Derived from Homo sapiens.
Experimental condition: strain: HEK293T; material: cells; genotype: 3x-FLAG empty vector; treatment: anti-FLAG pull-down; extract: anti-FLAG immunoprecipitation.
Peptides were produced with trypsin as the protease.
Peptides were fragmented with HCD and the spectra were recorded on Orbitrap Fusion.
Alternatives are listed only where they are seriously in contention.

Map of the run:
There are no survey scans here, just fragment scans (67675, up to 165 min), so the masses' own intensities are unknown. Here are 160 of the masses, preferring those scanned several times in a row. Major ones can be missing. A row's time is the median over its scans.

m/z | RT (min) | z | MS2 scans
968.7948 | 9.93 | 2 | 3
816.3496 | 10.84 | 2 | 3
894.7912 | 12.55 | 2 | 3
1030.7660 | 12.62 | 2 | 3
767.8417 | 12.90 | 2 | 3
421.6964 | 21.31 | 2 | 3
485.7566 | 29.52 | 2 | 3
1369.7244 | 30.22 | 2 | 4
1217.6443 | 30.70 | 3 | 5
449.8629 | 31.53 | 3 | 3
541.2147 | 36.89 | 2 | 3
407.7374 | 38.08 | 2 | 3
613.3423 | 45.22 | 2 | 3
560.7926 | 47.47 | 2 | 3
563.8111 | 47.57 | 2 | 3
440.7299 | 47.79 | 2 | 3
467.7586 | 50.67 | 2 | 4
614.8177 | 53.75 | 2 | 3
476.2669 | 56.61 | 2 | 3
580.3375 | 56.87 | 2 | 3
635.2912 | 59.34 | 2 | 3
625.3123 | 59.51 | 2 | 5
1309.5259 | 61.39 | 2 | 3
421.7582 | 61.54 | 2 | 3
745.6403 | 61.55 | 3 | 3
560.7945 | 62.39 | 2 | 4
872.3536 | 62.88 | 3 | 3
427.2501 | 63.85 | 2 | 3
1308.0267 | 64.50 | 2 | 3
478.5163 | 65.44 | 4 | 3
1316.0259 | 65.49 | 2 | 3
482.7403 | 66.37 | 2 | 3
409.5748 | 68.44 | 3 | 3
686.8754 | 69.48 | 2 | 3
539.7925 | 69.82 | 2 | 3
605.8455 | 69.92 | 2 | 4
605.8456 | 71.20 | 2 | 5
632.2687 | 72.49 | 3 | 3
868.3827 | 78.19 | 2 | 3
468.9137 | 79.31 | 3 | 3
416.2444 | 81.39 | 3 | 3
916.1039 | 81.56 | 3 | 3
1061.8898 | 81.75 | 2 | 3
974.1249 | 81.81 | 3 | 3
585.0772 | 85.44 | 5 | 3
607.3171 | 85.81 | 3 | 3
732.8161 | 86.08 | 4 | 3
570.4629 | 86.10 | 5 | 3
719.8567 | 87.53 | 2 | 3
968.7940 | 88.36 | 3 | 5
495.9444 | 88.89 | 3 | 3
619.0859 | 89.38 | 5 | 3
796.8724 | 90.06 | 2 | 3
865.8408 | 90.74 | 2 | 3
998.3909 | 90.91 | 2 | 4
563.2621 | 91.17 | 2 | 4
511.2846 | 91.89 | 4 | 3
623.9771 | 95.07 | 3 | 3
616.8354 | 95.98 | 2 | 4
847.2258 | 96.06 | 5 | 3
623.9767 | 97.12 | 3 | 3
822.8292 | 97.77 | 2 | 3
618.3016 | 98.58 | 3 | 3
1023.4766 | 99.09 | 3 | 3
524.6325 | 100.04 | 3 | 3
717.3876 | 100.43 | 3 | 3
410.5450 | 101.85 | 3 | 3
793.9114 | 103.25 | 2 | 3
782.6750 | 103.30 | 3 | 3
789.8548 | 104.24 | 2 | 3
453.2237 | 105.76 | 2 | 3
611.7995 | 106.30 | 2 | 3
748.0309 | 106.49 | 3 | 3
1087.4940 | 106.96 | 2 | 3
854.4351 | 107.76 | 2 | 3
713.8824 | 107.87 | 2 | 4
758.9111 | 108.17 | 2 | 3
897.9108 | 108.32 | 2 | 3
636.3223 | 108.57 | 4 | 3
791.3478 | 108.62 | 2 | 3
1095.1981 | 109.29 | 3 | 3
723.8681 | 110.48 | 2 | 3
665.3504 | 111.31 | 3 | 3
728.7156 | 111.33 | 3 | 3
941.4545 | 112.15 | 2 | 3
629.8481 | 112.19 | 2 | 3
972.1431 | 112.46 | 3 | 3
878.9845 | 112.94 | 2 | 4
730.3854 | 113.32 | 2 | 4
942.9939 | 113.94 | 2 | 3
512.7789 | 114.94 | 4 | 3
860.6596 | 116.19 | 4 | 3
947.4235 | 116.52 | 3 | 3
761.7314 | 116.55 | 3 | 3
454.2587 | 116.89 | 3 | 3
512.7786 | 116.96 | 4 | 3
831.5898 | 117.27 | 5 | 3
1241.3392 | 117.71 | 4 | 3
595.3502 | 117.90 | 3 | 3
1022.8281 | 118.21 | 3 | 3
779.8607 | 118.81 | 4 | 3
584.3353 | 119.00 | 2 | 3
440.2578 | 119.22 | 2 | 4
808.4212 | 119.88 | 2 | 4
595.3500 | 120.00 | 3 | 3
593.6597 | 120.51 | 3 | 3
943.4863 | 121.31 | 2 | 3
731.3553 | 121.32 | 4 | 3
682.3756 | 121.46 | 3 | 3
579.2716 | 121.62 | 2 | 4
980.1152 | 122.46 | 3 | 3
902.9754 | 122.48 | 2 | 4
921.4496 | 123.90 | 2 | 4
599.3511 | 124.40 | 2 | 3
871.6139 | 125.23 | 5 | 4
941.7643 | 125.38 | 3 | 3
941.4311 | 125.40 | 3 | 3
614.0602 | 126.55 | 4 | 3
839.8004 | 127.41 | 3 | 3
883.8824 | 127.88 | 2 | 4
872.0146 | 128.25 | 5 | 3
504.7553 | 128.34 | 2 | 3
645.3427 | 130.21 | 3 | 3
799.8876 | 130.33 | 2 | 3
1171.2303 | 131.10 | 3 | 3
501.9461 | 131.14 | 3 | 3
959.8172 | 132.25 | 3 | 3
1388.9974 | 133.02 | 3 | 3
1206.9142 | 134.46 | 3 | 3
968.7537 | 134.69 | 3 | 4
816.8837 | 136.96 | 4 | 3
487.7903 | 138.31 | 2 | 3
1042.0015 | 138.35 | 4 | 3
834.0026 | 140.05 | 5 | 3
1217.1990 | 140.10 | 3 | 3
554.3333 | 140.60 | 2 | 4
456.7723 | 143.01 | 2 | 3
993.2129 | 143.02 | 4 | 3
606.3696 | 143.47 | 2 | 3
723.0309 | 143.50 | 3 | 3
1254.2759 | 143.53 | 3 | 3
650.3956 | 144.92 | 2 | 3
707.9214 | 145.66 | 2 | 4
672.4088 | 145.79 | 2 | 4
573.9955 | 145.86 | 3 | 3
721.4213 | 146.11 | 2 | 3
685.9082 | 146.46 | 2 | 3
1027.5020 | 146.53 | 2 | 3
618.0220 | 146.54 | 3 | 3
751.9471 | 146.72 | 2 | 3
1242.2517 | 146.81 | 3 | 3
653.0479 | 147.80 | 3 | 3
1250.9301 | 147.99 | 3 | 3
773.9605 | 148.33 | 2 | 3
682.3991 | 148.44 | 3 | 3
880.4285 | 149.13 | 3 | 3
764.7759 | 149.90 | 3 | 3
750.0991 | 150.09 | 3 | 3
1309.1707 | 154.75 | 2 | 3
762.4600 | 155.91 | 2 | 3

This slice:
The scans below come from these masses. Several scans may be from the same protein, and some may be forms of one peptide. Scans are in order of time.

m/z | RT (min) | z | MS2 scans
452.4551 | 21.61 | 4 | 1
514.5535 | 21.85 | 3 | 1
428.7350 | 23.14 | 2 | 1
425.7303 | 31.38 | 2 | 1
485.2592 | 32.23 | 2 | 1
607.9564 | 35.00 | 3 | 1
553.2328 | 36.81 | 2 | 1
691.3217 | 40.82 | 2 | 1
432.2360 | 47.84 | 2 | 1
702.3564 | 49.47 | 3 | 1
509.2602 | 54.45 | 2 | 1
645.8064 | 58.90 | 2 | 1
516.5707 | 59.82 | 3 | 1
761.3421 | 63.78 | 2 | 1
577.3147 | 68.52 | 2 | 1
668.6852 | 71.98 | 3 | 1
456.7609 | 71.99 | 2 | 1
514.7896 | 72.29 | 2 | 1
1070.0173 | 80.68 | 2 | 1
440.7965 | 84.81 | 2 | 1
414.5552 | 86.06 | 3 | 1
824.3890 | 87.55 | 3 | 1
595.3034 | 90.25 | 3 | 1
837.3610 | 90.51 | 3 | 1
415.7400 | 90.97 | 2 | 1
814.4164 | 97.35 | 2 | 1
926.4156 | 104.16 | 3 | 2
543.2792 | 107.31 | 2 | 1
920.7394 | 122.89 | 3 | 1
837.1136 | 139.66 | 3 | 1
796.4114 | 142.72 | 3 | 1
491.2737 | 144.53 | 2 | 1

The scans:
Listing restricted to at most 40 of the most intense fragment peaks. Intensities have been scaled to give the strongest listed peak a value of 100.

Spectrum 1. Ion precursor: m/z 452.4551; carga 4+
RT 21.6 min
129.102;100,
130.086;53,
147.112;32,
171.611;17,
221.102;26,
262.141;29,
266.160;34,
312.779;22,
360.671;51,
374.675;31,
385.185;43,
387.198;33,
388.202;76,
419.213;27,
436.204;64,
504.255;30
Marked peaks:
147.112	y1
262.141	y2
436.204	y4
266.160	b2
374.675	b6 2+
129.102	y1-H2O
130.086	y1-NH3
Peptide candidates:
1. HKSEEHNDKEHSSDK, probable
Source protein: Arginine/serine-rich coiled-coil protein 2 (RSRC2, Q7L4I2)

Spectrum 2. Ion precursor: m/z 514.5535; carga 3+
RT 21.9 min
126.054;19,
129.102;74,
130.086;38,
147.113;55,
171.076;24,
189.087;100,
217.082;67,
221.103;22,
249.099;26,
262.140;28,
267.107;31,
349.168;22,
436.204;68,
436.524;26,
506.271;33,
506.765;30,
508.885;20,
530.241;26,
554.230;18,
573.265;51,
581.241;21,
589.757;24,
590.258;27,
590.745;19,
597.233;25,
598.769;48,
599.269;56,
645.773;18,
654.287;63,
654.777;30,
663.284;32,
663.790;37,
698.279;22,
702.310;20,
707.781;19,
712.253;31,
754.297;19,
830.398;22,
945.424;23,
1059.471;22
Against scan 1, the neutral mass is about 265.15 Da lighter. Recurring here: scan 1's y1, y2 and y4.
Marked peaks:
147.113	y1
262.140	y2
349.168	y3
436.204	y4
573.265	y5
702.310	y6
830.398	y7
945.424	y8
1059.471	y9
530.241	y9 2+
598.769	y10 2+
663.284	y11 2+
217.082	b2
597.233	b5
712.253	b6
698.279	b12 2+
129.102	y1-H2O
130.086	y1-NH3
589.757	y10-H2O 2+
590.258	y10-NH3 2+
654.287	y11-H2O 2+
654.777	y11-NH3 2+
189.087	a2
508.885	precursor-NH3 3+
249.099	EH-H2O internal
267.107	EH internal
599.269	y10 2+ iso1
663.790	y11 2+ iso1
Peptide candidates:
1. SEEHNDKEHSSDK, confident
Source protein: Arginine/serine-rich coiled-coil protein 2 (RSRC2, Q7L4I2)

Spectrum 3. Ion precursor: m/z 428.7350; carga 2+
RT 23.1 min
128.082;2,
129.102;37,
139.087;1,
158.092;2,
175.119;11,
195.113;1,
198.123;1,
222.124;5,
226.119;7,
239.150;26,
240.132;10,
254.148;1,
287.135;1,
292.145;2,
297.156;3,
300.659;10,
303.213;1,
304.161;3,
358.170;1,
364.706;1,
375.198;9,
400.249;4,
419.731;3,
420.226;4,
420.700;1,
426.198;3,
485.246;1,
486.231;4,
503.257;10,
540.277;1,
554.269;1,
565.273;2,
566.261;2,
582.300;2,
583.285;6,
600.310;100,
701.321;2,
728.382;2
Marked peaks:
175.119	y1
304.161	y2
375.198	y3
503.257	y4
600.310	y5
300.659	y5 2+
364.706	y6 2+
158.092	y1-NH3
287.135	y2-NH3
358.170	y3-NH3
485.246	y4-H2O
486.231	y4-NH3
582.300	y5-H2O
583.285	y5-NH3
292.145	y5-NH3 2+
239.150	b2-H2O
240.132	b2-NH3
419.731	precursor-H2O 2+
420.226	precursor-NH3 2+
198.123	PQ-CO internal
226.119	PQ internal
297.156	PQA internal
426.198	PQAE internal
Peptide candidates:
1. QKPQAER, confident
Source protein: Elongation factor 1-gamma (EEF1G, P26641)

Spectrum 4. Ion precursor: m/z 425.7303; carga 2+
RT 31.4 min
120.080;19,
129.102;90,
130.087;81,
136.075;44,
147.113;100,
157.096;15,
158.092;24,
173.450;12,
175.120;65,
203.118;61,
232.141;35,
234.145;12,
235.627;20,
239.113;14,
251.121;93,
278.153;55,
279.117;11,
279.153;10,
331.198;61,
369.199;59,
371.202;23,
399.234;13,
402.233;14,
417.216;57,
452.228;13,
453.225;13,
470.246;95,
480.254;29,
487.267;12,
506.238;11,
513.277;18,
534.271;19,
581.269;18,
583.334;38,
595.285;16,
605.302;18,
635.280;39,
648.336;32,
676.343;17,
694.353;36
Marked peaks:
175.120	y1
480.254	y4
595.285	y5
694.353	y6
371.202	b3
534.271	b4
605.302	b5
676.343	b6
158.092	y1-NH3
417.216	precursor-NH3 2+
136.075	imm(Y)
Peptide candidates:
1. RVDYAAR, probable
Source protein: DNA-directed RNA polymerase I subunit RPA1 (POLR1A, O95602)

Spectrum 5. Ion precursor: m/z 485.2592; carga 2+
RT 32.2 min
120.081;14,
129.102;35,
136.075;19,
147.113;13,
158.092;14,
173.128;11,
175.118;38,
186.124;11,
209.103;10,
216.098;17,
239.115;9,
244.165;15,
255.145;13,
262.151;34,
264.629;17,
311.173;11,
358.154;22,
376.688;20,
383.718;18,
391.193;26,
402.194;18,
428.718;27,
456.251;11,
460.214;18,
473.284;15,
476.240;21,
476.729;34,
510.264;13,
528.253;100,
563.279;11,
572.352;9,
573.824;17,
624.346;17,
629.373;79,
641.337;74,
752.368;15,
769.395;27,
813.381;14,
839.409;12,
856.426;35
Marked peaks:
175.118	y1
262.151	y2
391.193	y3
528.253	y4
264.629	y4 2+
641.337	y5
769.395	y6
856.426	y7
428.718	y7 2+
158.092	y1-NH3
752.368	y6-NH3
376.688	y6-NH3 2+
839.409	y7-NH3
311.173	b3-H2O
173.128	a2
216.098	SQ internal
Peptide candidates:
1. LSQLHESR, confident
Source protein: Epidermal growth factor receptor substrate 15-like 1 (EPS15L1, Q9UBC2)

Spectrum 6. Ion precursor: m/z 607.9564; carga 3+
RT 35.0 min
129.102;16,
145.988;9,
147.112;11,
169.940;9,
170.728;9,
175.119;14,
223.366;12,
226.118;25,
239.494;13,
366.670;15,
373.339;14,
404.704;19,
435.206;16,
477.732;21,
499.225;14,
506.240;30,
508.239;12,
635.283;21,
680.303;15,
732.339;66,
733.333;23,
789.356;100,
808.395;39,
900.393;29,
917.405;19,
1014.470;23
Marked peaks:
175.119	y1
435.206	y3
506.240	y4
635.283	y5
732.339	y6
366.670	y6 2+
789.356	y7
917.405	y8
1014.470	y9
808.395	b7
404.704	b7 2+
900.393	y8-NH3
499.225	y9-NH3 2+
226.118	PQ internal
680.303	PTHSQE internal
Peptide candidates:
1. KPTHSQEPQGPEAMER, confident
Source protein: DNA-directed RNA polymerase I subunit RPA1 (POLR1A, O95602)

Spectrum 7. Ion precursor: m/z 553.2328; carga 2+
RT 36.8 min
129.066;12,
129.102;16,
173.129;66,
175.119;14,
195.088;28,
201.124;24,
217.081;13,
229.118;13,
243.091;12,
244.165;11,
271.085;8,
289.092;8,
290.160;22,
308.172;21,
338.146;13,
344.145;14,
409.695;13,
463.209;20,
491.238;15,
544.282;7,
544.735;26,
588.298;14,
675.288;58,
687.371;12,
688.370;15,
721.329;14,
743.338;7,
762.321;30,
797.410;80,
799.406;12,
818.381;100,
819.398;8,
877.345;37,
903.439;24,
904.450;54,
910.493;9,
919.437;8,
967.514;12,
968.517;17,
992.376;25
Marked peaks:
175.119	y1
463.209	y3
675.288	y5
338.146	y5 2+
762.321	y6
877.345	y7
992.376	y8
229.118	b2
344.145	b3
201.124	a2
Peptide candidates:
1. LDDSPDQC[+57.0215]R, confident
Source protein: Ankyrin-3 (ANK3, Q12955)

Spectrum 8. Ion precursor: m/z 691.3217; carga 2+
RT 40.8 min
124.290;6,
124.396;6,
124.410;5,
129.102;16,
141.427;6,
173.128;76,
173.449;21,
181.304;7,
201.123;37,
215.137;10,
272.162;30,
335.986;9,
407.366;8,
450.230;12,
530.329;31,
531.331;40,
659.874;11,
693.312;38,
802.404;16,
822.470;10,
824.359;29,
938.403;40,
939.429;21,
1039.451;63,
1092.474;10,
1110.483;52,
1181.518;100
Marked peaks:
450.230	y4
693.312	y6
824.359	y7
938.403	y8
1039.451	y9
1110.483	y10
1181.518	y11
201.123	b2
272.162	b3
1092.474	y10-H2O
173.128	a2
Peptide candidates:
1. TVAATNMNETSSR, confident
Source protein: Isoform 3 of Kinesin-like protein KIF1B (KIF1B, O60333-3) (or a close relative)

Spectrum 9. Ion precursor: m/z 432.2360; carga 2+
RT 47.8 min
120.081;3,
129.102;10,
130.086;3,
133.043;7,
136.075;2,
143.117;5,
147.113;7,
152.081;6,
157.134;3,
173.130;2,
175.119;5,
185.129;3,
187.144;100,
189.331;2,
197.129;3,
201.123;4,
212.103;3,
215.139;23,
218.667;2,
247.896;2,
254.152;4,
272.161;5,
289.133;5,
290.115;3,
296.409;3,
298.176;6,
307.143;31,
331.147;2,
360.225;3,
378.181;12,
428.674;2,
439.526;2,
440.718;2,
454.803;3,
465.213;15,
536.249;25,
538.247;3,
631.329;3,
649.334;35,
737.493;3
Marked peaks:
147.113	y1
307.143	y2
378.181	y3
465.213	y4
536.249	y5
649.334	y6
215.139	b2
129.102	y1-H2O
130.086	y1-NH3
289.133	y2-H2O
290.115	y2-NH3
631.329	y6-H2O
197.129	b2-H2O
187.144	a2
157.134	LA-CO internal
185.129	LA internal
254.152	LAS-H2O internal
272.161	LAS internal
133.043	imm(C(cam))
Peptide candidates:
1. TLLASAC[+57.0215]K, confident
Source protein: Elongator complex protein 2 (ELP2, Q6IA86)

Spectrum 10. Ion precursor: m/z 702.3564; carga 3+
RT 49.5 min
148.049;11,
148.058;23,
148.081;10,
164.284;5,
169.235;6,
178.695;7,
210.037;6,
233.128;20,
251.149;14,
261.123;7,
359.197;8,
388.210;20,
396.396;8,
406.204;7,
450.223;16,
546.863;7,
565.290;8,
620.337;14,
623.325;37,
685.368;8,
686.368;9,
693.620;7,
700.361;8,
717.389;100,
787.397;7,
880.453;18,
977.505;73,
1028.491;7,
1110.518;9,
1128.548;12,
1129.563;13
Marked peaks:
620.337	y6
717.389	y7
359.197	y7 2+
880.453	y8
977.505	y9
251.149	b2
388.210	b3
450.223	b9 2+
1128.548	b12
700.361	y7-NH3
233.128	PY-CO internal
261.123	PY internal
Peptide candidates:
1. LHHPAQGSAAGTPYPSSASLR, probable
Source protein: Protein diaphanous homolog 3 (DIAPH3, Q9NSV4)

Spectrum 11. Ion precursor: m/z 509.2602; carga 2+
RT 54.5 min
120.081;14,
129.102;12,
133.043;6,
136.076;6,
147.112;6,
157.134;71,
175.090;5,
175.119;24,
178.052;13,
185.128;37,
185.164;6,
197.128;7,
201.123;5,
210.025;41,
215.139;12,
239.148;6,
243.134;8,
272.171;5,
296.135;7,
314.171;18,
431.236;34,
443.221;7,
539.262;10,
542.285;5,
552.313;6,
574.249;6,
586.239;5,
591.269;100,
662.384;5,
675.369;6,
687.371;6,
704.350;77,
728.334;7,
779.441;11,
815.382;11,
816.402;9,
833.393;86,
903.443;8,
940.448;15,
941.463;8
Marked peaks:
175.119	y1
431.236	y4
591.269	y5
296.135	y5 2+
704.350	y6
833.393	y7
185.128	b2
314.171	b3
815.382	y7-H2O
157.134	a2
215.139	LE-CO internal
243.134	LE internal
133.043	imm(C(cam))
Peptide candidates:
1. ALEIC[+57.0215]GAQR, probable
2. ALEIC[+57.0215]QQR, unlikely
The fragments do not clearly separate these candidates.
Source protein: Testis-specific Y-encoded-like protein 1 (TSPYL1, Q9H0U9)

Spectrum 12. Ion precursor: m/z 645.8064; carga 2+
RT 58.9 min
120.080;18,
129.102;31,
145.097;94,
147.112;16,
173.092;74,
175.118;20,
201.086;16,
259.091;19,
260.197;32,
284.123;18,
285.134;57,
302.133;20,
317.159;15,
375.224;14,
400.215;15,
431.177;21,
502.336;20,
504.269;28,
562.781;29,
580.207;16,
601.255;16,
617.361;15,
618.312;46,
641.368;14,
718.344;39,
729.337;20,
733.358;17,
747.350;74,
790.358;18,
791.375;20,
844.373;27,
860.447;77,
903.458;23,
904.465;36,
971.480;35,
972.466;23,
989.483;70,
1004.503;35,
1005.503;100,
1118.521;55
Marked peaks:
147.112	y1
260.197	y2
375.224	y3
504.269	y4
618.312	y5
747.350	y6
860.447	y7
989.483	y8
1118.521	y9
173.092	b2
302.133	b3
431.177	b4
129.102	y1-H2O
729.337	y6-H2O
971.480	y8-H2O
972.466	y8-NH3
284.123	b3-H2O
145.097	a2
201.086	AE internal
259.091	EE internal
Peptide candidates:
1. TAEELENEDLK, confident
Source protein: SEC14-like protein 1 (SEC14L1, Q92503)

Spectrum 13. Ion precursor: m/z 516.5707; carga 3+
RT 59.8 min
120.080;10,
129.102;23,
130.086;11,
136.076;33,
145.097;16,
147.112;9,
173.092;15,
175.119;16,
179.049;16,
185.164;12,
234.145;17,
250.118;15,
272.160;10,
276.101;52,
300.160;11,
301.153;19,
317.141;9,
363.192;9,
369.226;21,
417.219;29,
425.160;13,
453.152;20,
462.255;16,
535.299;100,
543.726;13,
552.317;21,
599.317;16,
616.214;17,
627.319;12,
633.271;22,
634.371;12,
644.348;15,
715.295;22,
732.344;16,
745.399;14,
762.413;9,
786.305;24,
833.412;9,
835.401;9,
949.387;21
Marked peaks:
147.112	y1
234.145	y2
363.192	y3
462.255	y4
599.317	y5
300.160	y5 2+
833.412	y7
417.219	y7 2+
453.152	b4
616.214	b5
715.295	b6
949.387	b8
543.726	b9 2+
129.102	y1-H2O
130.086	y1-NH3
173.092	y3-H2O 2+
425.160	a4
136.076	imm(Y)
Peptide candidates:
1. C[+39.9949]TAHYVAYHVESK, likely
Source protein: Cleavage and polyadenylation specificity factor subunit 1 (CPSF1, Q10570), if the peptide is right

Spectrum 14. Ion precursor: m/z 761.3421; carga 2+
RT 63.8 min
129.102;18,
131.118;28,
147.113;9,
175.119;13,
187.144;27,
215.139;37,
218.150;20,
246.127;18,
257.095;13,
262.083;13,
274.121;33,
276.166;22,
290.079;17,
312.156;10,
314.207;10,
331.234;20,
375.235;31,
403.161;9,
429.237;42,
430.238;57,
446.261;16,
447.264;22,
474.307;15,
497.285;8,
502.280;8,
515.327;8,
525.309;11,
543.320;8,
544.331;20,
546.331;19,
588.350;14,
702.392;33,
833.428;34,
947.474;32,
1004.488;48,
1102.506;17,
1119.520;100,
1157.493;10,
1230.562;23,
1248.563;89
Marked peaks:
175.119	y1
276.166	y2
375.235	y3
474.307	y4
588.350	y5
702.392	y6
833.428	y7
947.474	y8
1004.488	y9
1119.520	y10
1248.563	y11
274.121	b2
403.161	b3
1102.506	y10-NH3
1230.562	y11-H2O
246.127	a2
262.083	C[+57.0215]E-CO internal
290.079	C[+57.0215]E internal
Peptide candidates:
1. LC[+57.0215]EN[+0.9840]GNMNNVVTR, confident
Source protein: Ubiquitin carboxyl-terminal hydrolase 15 (USP15, Q9Y4E8)

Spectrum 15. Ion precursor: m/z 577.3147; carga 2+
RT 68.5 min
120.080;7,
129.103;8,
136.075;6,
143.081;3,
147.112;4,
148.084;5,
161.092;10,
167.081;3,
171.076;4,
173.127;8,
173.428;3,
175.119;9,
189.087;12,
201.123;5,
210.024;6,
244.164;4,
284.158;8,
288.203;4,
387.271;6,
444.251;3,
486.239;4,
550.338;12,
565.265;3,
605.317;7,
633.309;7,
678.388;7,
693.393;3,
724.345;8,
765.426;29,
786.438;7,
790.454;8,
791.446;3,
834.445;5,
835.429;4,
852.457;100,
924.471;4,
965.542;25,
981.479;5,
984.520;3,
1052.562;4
Marked peaks:
175.119	y1
288.203	y2
387.271	y3
550.338	y4
678.388	y5
765.426	y6
852.457	y7
965.542	y8
1052.562	y9
189.087	b2
834.445	y7-H2O
835.429	y7-NH3
171.076	b2-H2O
284.158	b3-H2O
161.092	a2
173.127	SI-CO internal
201.123	SI internal
136.075	imm(Y)
Peptide candidates:
1. TSISSQYVIR, confident
Source protein: tRNA-uridine aminocarboxypropyltransferase 2 (DTWD2, Q8NBA8)

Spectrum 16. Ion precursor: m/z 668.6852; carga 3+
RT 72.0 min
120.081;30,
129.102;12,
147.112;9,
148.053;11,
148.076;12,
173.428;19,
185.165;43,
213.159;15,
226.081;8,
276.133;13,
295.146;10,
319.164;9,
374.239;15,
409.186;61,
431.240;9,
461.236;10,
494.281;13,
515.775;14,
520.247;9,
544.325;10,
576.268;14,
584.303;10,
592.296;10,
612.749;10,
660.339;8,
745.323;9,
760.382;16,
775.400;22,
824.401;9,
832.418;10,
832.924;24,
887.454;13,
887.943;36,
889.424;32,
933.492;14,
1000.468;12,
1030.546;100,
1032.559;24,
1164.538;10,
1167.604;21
Marked peaks:
431.240	y3
544.325	y4
933.492	y8
1030.546	y9
515.775	y9 2+
1167.604	y10
584.303	y10 2+
775.400	y14 2+
832.418	y15 2+
213.159	b2
887.454	y16-H2O 2+
887.943	y16-NH3 2+
494.281	b5-H2O
185.165	a2
120.081	imm(F)
Peptide candidates:
1. LVQNGPEVHPGANFIQQR, probable
Source protein: DNA-directed RNA polymerase III subunit RPC1 (POLR3A, O14802)

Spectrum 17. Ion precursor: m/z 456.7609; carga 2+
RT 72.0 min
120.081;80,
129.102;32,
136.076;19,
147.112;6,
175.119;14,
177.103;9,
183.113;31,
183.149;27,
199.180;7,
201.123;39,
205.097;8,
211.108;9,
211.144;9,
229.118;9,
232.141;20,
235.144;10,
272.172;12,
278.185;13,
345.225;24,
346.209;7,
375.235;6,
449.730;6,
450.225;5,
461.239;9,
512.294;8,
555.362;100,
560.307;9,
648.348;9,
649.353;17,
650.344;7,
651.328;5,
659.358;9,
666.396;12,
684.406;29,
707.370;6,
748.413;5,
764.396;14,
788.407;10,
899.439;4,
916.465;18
Marked peaks:
175.119	y1
232.141	y2
345.225	y3
555.362	y5
278.185	y5 2+
684.406	y6
229.118	b2
666.396	y6-H2O
211.108	b2-H2O
201.123	a2
Peptide candidates:
1. EVEPLLGR, confident
Source protein: DNA-directed RNA polymerase III subunit RPC1 (POLR3A, O14802)
Further peaks fit a co-eluting peptide: KLPIQEFHLSR/3 at m/z 456.60, with y3 375.235, y4 512.294, y6 788.407, y7 916.465

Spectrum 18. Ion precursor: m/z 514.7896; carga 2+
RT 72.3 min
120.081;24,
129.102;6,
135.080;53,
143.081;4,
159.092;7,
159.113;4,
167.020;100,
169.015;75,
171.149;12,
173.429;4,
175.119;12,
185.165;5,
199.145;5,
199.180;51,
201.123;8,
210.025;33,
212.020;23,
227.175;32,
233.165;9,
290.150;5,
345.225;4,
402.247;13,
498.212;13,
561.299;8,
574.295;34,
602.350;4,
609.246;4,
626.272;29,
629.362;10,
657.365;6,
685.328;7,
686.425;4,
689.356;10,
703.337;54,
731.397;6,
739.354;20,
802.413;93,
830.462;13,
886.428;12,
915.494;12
Marked peaks:
175.119	y1
402.247	y3
574.295	y5
703.337	y6
802.413	y7
915.494	y8
227.175	b2
685.328	y6-H2O
199.180	a2
Peptide candidates:
1. LLVEGDNLR, confident
Source protein: DNA-directed RNA polymerase III subunit RPC1 (POLR3A, O14802)

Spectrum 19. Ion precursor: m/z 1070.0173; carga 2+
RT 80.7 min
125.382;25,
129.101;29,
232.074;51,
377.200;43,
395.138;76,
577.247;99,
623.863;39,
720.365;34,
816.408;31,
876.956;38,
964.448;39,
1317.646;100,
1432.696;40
Marked peaks:
377.200	y3
720.365	y6
964.448	y8
1317.646	y11
816.408	y14 2+
232.074	b2
395.138	b3
129.101	y1-H2O
577.247	b5-H2O
Peptide candidates:
1. AC[+57.0215]YLSINPQKDETLETEK, probable
Source protein: Alpha-centractin (ACTR1A, P61163)

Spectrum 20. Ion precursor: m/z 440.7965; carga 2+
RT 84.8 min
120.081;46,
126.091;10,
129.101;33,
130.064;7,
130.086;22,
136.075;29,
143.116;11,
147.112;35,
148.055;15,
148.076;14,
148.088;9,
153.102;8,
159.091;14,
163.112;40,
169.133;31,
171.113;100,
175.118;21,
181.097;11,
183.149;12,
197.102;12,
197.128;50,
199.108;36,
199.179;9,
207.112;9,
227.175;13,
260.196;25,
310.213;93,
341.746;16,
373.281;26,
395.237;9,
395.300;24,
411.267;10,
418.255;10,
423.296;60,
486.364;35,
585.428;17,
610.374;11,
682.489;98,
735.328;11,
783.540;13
Marked peaks:
147.112	y1
260.196	y2
373.281	y3
486.364	y4
585.428	y5
682.489	y6
341.746	y6 2+
783.540	y7
199.108	b2
395.237	b4
129.101	y1-H2O
130.086	y1-NH3
181.097	b2-H2O
171.113	a2
169.133	PV-CO internal
197.128	PV internal
199.179	IL-CO internal
227.175	IL internal
310.213	PVI internal
423.296	PVIL internal
Peptide candidates:
1. PTPVILLK, confident
Source protein: T-complex protein 1 subunit eta (CCT7, Q99832)

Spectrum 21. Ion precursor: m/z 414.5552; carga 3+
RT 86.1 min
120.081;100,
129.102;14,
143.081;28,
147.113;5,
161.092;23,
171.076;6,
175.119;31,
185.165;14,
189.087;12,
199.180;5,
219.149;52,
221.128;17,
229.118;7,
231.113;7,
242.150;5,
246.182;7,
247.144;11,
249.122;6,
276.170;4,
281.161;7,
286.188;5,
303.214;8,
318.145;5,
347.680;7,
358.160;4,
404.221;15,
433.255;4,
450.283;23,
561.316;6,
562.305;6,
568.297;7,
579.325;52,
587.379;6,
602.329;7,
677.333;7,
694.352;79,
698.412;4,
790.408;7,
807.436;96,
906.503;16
Marked peaks:
175.119	y1
303.214	y2
450.283	y3
579.325	y4
694.352	y5
347.680	y5 2+
807.436	y6
404.221	y6 2+
906.503	y7
189.087	b2
286.188	y2-NH3
433.255	y3-NH3
561.316	y4-H2O
281.161	y4-H2O 2+
790.408	y6-NH3
171.076	b2-H2O
318.145	b3-H2O
161.092	a2
219.149	FV-CO internal
221.128	TF-CO internal
229.118	LD internal
231.113	TF-H2O internal
247.144	FV internal
249.122	TF internal
276.170	FK internal
358.160	LDE internal
120.081	imm(F)
Peptide candidates:
1. STFVLDEFKR, confident
Source protein: Elongation factor 1-gamma (EEF1G, P26641)

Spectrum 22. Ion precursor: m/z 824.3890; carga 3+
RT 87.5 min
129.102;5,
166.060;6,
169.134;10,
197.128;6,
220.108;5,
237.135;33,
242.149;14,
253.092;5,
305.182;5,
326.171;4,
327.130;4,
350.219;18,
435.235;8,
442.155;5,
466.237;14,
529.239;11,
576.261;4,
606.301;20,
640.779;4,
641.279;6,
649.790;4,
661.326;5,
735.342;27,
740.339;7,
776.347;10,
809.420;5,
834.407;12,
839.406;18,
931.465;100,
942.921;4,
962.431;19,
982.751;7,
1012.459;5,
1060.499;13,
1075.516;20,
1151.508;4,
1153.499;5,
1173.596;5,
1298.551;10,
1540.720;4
Marked peaks:
435.235	y3
606.301	y5
735.342	y6
834.407	y7
931.465	y8
466.237	y8 2+
1060.499	y9
1173.596	y10
529.239	b4
740.339	b6
839.406	b7
1298.551	b12
649.790	b12 2+
1540.720	b14
1151.508	b11-H2O
576.261	b11-H2O 2+
640.779	b12-H2O 2+
641.279	b12-NH3 2+
169.134	PV-CO internal
197.128	PV internal
253.092	HD internal
326.171	EPV internal
327.130	DPN internal
Peptide candidates:
1. LYHDPNVN[+0.9840]GGTELEPVEGNPYR, likely
Source protein: Nuclear pore complex protein Nup107 (NUP107, P57740), if the peptide is right

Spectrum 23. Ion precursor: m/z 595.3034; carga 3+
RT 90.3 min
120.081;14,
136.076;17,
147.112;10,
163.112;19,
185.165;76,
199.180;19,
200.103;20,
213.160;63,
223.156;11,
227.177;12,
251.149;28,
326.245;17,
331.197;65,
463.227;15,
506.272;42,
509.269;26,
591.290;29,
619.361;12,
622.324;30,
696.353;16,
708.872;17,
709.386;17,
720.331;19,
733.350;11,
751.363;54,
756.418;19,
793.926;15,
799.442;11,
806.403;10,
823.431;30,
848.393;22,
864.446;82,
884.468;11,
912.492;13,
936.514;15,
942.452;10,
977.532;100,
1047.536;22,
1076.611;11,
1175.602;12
Marked peaks:
147.112	y1
509.269	y4
709.386	y6
823.431	y7
936.514	y8
251.149	b2
463.227	b4
591.290	b5
720.331	b6
848.393	b7
806.403	y7-NH3
1047.536	y9-NH3
1175.602	y10-H2O
223.156	a2
120.081	imm(F)
Peptide candidates:
1. HLPDQEQLNSLSQFK, confident
Source protein: Protein diaphanous homolog 3 (DIAPH3, Q9NSV4)
Further peaks fit a co-eluting peptide: IVILEYQPSK/2 at m/z 595.34, with b2 213.160, b3 326.245, y3 331.197, y6 751.363, y7 864.446, y8 977.532

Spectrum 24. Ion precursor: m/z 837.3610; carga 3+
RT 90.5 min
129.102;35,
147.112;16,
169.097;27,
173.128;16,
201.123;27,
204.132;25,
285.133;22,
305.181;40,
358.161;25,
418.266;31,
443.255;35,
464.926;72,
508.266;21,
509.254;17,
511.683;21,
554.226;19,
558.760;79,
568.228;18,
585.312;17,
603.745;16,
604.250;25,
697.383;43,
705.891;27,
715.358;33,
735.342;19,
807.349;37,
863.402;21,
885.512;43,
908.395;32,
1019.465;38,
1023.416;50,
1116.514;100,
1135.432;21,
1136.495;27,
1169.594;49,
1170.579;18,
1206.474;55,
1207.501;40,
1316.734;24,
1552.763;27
Marked peaks:
807.349	y7
908.395	y8
1023.416	y9
1136.495	y10
511.683	b9 2+
1135.432	b10
568.228	b10 2+
1206.474	b11
603.745	b11 2+
Peptide candidates:
1. DN[-17.0265]GEFSHHDLAPALDTGTTEEDR, unlikely
Source protein: Nuclear pore complex protein Nup107 (NUP107, P57740), if the peptide is right

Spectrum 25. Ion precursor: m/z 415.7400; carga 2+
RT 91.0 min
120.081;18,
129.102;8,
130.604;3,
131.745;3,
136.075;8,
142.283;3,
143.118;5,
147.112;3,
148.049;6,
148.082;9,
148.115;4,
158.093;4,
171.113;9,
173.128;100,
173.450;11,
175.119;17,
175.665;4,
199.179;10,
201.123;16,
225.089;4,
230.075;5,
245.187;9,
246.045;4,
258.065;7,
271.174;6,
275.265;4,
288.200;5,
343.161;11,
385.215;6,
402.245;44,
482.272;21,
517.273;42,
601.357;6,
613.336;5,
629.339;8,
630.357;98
Marked peaks:
175.119	y1
288.200	y2
402.245	y3
517.273	y4
630.357	y5
201.123	b2
158.093	y1-NH3
271.174	y2-NH3
385.215	y3-NH3
613.336	y5-NH3
173.128	a2
230.075	DN internal
343.161	LDN internal
Peptide candidates:
1. SLLDNLR, probable
Source protein: Box C/D snoRNA protein 1 (ZNHIT6, Q9NWK9)

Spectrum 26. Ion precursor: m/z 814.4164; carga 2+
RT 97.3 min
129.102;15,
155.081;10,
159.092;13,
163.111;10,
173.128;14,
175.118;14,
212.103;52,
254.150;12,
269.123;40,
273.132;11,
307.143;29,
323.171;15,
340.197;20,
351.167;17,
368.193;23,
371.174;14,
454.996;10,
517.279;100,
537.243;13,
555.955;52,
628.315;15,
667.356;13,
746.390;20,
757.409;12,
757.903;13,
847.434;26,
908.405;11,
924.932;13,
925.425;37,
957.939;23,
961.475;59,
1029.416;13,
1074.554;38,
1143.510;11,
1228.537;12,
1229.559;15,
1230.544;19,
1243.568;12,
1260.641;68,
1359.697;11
Marked peaks:
307.143	y2
517.279	y4
746.390	y6
847.434	y7
961.475	y8
1074.554	y9
1260.641	y10
1359.697	y11
212.103	b2
269.123	b3
368.193	b4
667.356	b6
129.102	y1-H2O
628.315	y5-NH3
351.167	b4-NH3
537.243	b5-NH3
340.197	a4
155.081	PG internal
254.150	PGV internal
371.174	PLC[+57.0215] internal
159.092	imm(W)
Peptide candidates:
1. NPGVWLNTTQPLC[+57.0215]K, confident
Source protein: Methyl-CpG-binding domain protein 3 (MBD3, O95983)

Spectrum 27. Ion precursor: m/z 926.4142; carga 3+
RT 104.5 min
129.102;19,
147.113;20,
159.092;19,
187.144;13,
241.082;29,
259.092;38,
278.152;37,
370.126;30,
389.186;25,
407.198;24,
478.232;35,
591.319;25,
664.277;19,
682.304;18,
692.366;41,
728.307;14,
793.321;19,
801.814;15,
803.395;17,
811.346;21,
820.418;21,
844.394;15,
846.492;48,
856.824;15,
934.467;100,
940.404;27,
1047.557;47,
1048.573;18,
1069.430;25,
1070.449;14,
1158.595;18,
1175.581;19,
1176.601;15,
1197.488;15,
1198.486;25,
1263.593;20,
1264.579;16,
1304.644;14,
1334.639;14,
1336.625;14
Marked peaks:
147.113	y1
278.152	y2
407.198	y3
478.232	y4
591.319	y5
692.366	y6
820.418	y7
934.467	y8
1047.557	y9
1304.644	y11
801.814	b13 2+
129.102	y1-H2O
389.186	y3-H2O
803.395	y7-NH3
1158.595	y10-NH3
682.304	b6-NH3
811.346	b7-NH3
940.404	b8-NH3
1069.430	b9-NH3
1197.488	b10-H2O
1198.486	b10-NH3
241.082	EE-H2O internal
259.092	EE internal
Peptide candidates:
1. QPSKEEEEEEEEEQLNQTLAEMK, confident
Source protein: pre-rRNA 2'-O-ribose RNA methyltransferase FTSJ3 (FTSJ3, Q8IY81)

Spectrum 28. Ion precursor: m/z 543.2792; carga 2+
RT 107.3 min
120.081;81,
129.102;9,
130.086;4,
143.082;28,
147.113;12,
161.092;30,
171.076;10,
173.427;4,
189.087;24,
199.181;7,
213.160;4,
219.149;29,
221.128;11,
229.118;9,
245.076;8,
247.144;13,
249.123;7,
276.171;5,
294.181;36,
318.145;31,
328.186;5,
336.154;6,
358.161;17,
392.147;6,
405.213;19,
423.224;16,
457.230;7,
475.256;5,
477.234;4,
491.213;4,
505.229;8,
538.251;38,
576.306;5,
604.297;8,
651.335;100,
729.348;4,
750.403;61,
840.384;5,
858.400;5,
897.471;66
Compared with scan 21, the neutral mass is about 156.10 Da lighter. Shared peaks include that scan's b2. Moved by the same mass: scan 21's y2 to 147.113 (y1 here), y3 to 294.181 (y2 here), y4 to 423.224 (y3 here), y5 to 538.251 (y4 here), y6 to 651.335 (y5 here).
Marked peaks:
147.113	y1
294.181	y2
423.224	y3
538.251	y4
651.335	y5
750.403	y6
897.471	y7
189.087	b2
336.154	b3
129.102	y1-H2O
130.086	y1-NH3
276.171	y2-H2O
405.213	y3-H2O
171.076	b2-H2O
318.145	b3-H2O
161.092	a2
213.160	VL internal
219.149	FV-CO internal
221.128	TF-CO internal
229.118	LD internal
245.076	DE internal
247.144	FV internal
249.123	TF internal
328.186	VLD internal
358.161	LDE internal
392.147	DEF internal
457.230	VLDE internal
475.256	FVLD internal
505.229	LDEF internal
120.081	imm(F)
Peptide candidates:
1. STFVLDEFK, confident
Source protein: Elongation factor 1-gamma (EEF1G, P26641)

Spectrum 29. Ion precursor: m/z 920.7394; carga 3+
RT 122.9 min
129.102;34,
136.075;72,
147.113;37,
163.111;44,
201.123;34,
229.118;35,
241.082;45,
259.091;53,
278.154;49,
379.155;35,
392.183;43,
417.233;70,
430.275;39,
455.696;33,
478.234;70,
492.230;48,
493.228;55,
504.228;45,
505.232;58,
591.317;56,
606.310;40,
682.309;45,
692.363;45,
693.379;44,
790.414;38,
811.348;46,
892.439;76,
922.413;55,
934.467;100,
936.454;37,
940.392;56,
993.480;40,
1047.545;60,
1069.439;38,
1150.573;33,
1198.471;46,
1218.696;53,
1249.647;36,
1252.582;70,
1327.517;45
Compared with scan 27, the neutral mass is about 17.02 Da lighter. Recurring here: that scan's y1, y2, y4, y5, y6, y8 and y9.
Marked peaks:
147.113	y1
278.154	y2
478.234	y4
591.317	y5
692.363	y6
934.467	y8
1047.545	y9
682.309	b6
811.348	b7
940.392	b8
1069.439	b9
1198.471	b10
1327.517	b11
129.102	y1-H2O
Peptide candidates:
1. [-17.0265]-QPSKEEEEEEEEEQLNQTLAEMK, confident
Source protein: pre-rRNA 2'-O-ribose RNA methyltransferase FTSJ3 (FTSJ3, Q8IY81)

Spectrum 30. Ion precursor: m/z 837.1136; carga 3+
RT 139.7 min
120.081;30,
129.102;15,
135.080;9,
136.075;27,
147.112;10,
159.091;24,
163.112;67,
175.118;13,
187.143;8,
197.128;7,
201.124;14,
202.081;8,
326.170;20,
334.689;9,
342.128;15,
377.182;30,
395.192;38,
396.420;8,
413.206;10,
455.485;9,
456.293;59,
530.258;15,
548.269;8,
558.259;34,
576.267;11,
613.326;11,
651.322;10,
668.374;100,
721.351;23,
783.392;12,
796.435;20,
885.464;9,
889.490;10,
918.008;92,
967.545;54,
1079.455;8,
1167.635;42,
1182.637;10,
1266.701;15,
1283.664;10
Marked peaks:
175.118	y1
456.293	y4
668.374	y6
334.689	y6 2+
783.392	y7
613.326	y11 2+
796.435	y14 2+
889.490	y16 2+
918.008	y17 2+
967.545	y18 2+
326.170	b3
413.206	b4
576.267	b5
395.192	b4-H2O
558.259	b5-H2O
1266.701	b12-H2O
197.128	a2
548.269	a5
201.124	VT internal
136.075	imm(Y)
Peptide candidates:
1. [-17.0265]-QLTSYVGSVRPLVTELDPDAPIR, confident
Source protein: Nuclear pore complex protein Nup107 (NUP107, P57740)

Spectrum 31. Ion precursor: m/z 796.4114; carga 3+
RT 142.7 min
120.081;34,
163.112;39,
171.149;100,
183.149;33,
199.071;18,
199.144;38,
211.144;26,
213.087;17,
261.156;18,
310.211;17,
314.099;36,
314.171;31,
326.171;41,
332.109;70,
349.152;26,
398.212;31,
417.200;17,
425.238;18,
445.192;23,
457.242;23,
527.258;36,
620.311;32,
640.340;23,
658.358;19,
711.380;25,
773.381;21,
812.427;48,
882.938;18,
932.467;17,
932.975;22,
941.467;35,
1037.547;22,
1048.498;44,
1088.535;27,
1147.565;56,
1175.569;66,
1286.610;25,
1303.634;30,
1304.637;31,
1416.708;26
Marked peaks:
261.156	y2
398.212	y3
527.258	y4
640.340	y5
711.380	y6
812.427	y7
941.467	y8
1088.535	y9
1175.569	y10
1303.634	y11
1416.708	y12
882.938	y15 2+
932.467	y16 2+
1037.547	y18 2+
199.144	b2
314.171	b3
1286.610	y11-NH3
773.381	y13-H2O 2+
171.149	a2
183.149	PI-CO internal
211.144	PI internal
213.087	DP internal
310.211	PIV internal
326.171	DPI internal
349.152	SNF internal
425.238	VDPI internal
658.358	PIVSNF internal
120.081	imm(F)
932.975	y16 2+ iso1
1304.637	y11 iso1
Peptide candidates:
1. VVDPIVSNFLQSFETAIEHNK, confident
Source protein: DNA-directed RNA polymerase III subunit RPC1 (POLR3A, O14802)

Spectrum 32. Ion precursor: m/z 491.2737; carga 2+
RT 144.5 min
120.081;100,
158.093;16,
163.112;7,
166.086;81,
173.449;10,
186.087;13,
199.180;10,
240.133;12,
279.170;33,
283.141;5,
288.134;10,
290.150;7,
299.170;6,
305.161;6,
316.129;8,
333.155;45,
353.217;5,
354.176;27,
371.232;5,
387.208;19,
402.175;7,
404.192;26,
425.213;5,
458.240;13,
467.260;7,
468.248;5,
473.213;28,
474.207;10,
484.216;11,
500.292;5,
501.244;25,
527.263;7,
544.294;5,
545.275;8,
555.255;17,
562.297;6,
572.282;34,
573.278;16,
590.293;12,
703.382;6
Marked peaks:
166.086	y1
279.170	y2
186.087	b2
333.155	b3
404.192	b4
590.293	b6
703.382	b7
316.129	b3-NH3
473.213	b5-H2O
572.282	b6-H2O
158.093	a2
305.161	a3
562.297	a6
290.150	AFA internal
371.232	ASVI internal
120.081	imm(F)
Peptide candidates:
1. NAFASVILF, confident
Source protein: Elongation factor 1-gamma (EEF1G, P26641)

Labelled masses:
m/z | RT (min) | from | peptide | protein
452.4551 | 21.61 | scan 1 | HKSEEHNDKEHSSDK | RSRC2
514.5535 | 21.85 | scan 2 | SEEHNDKEHSSDK | RSRC2
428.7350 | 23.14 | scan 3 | QKPQAER | EEF1G
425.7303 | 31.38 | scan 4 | RVDYAAR | POLR1A
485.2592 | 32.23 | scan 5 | LSQLHESR | EPS15L1
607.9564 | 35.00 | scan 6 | KPTHSQEPQGPEAMER | POLR1A
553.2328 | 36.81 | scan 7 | LDDSPDQC[+57.0215]R | ANK3
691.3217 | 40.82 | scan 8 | TVAATNMNETSSR | KIF1B (or a close relative)
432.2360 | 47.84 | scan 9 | TLLASAC[+57.0215]K | ELP2
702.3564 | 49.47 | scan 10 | LHHPAQGSAAGTPYPSSASLR | DIAPH3
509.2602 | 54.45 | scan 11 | ALEIC[+57.0215]GAQR | TSPYL1
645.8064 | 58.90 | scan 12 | TAEELENEDLK | SEC14L1
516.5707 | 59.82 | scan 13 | C[+39.9949]TAHYVAYHVESK (uncertain) | CPSF1, if the peptide is right
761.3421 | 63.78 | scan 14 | LC[+57.0215]EN[+0.9840]GNMNNVVTR | USP15
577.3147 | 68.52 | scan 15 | TSISSQYVIR | DTWD2
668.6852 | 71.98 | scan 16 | LVQNGPEVHPGANFIQQR | POLR3A
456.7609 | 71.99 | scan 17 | EVEPLLGR | POLR3A
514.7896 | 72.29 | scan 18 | LLVEGDNLR | POLR3A
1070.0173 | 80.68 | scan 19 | AC[+57.0215]YLSINPQKDETLETEK | ACTR1A
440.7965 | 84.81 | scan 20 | PTPVILLK | CCT7
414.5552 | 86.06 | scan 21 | STFVLDEFKR | EEF1G
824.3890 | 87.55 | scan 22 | LYHDPNVN[+0.9840]GGTELEPVEGNPYR (uncertain) | NUP107, if the peptide is right
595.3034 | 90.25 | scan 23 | HLPDQEQLNSLSQFK | DIAPH3
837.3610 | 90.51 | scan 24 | DN[-17.0265]GEFSHHDLAPALDTGTTEEDR (only a guess) | NUP107, if the peptide is right
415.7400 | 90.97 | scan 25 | SLLDNLR | ZNHIT6
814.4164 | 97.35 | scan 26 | NPGVWLNTTQPLC[+57.0215]K | MBD3
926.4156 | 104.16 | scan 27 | QPSKEEEEEEEEEQLNQTLAEMK | FTSJ3
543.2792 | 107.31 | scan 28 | STFVLDEFK | EEF1G
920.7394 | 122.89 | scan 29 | [-17.0265]-QPSKEEEEEEEEEQLNQTLAEMK | FTSJ3
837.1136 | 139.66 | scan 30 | [-17.0265]-QLTSYVGSVRPLVTELDPDAPIR | NUP107
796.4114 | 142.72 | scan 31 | VVDPIVSNFLQSFETAIEHNK | POLR3A
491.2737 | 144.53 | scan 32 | NAFASVILF | EEF1G

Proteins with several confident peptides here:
- Scans 1 and 2: 2 peptides of Arginine/serine-rich coiled-coil protein 2 (RSRC2, Q7L4I2). These scans cover residues 83-97 of its 434 residues.
- Scans 3, 21, 28 and 32: 4 peptides of Elongation factor 1-gamma (EEF1G, P26641). These scans cover residues 242-248, 286-295 and 355-363 of its 437 residues.
- Scans 4 and 6: 2 peptides of DNA-directed RNA polymerase I subunit RPA1 (POLR1A, O95602). These scans cover residues 436-442 and 1485-1500 of its 1720 residues.
- Scans 10 and 23: 2 peptides of Protein diaphanous homolog 3 (DIAPH3, Q9NSV4). These scans cover residues 8-28 and 760-774 of its 1193 residues.
- Scans 16, 17, 18 and 31: 4 peptides of DNA-directed RNA polymerase III subunit RPC1 (POLR3A, O14802). These scans cover residues 185-213, 407-424 and 1225-1233 of its 1390 residues.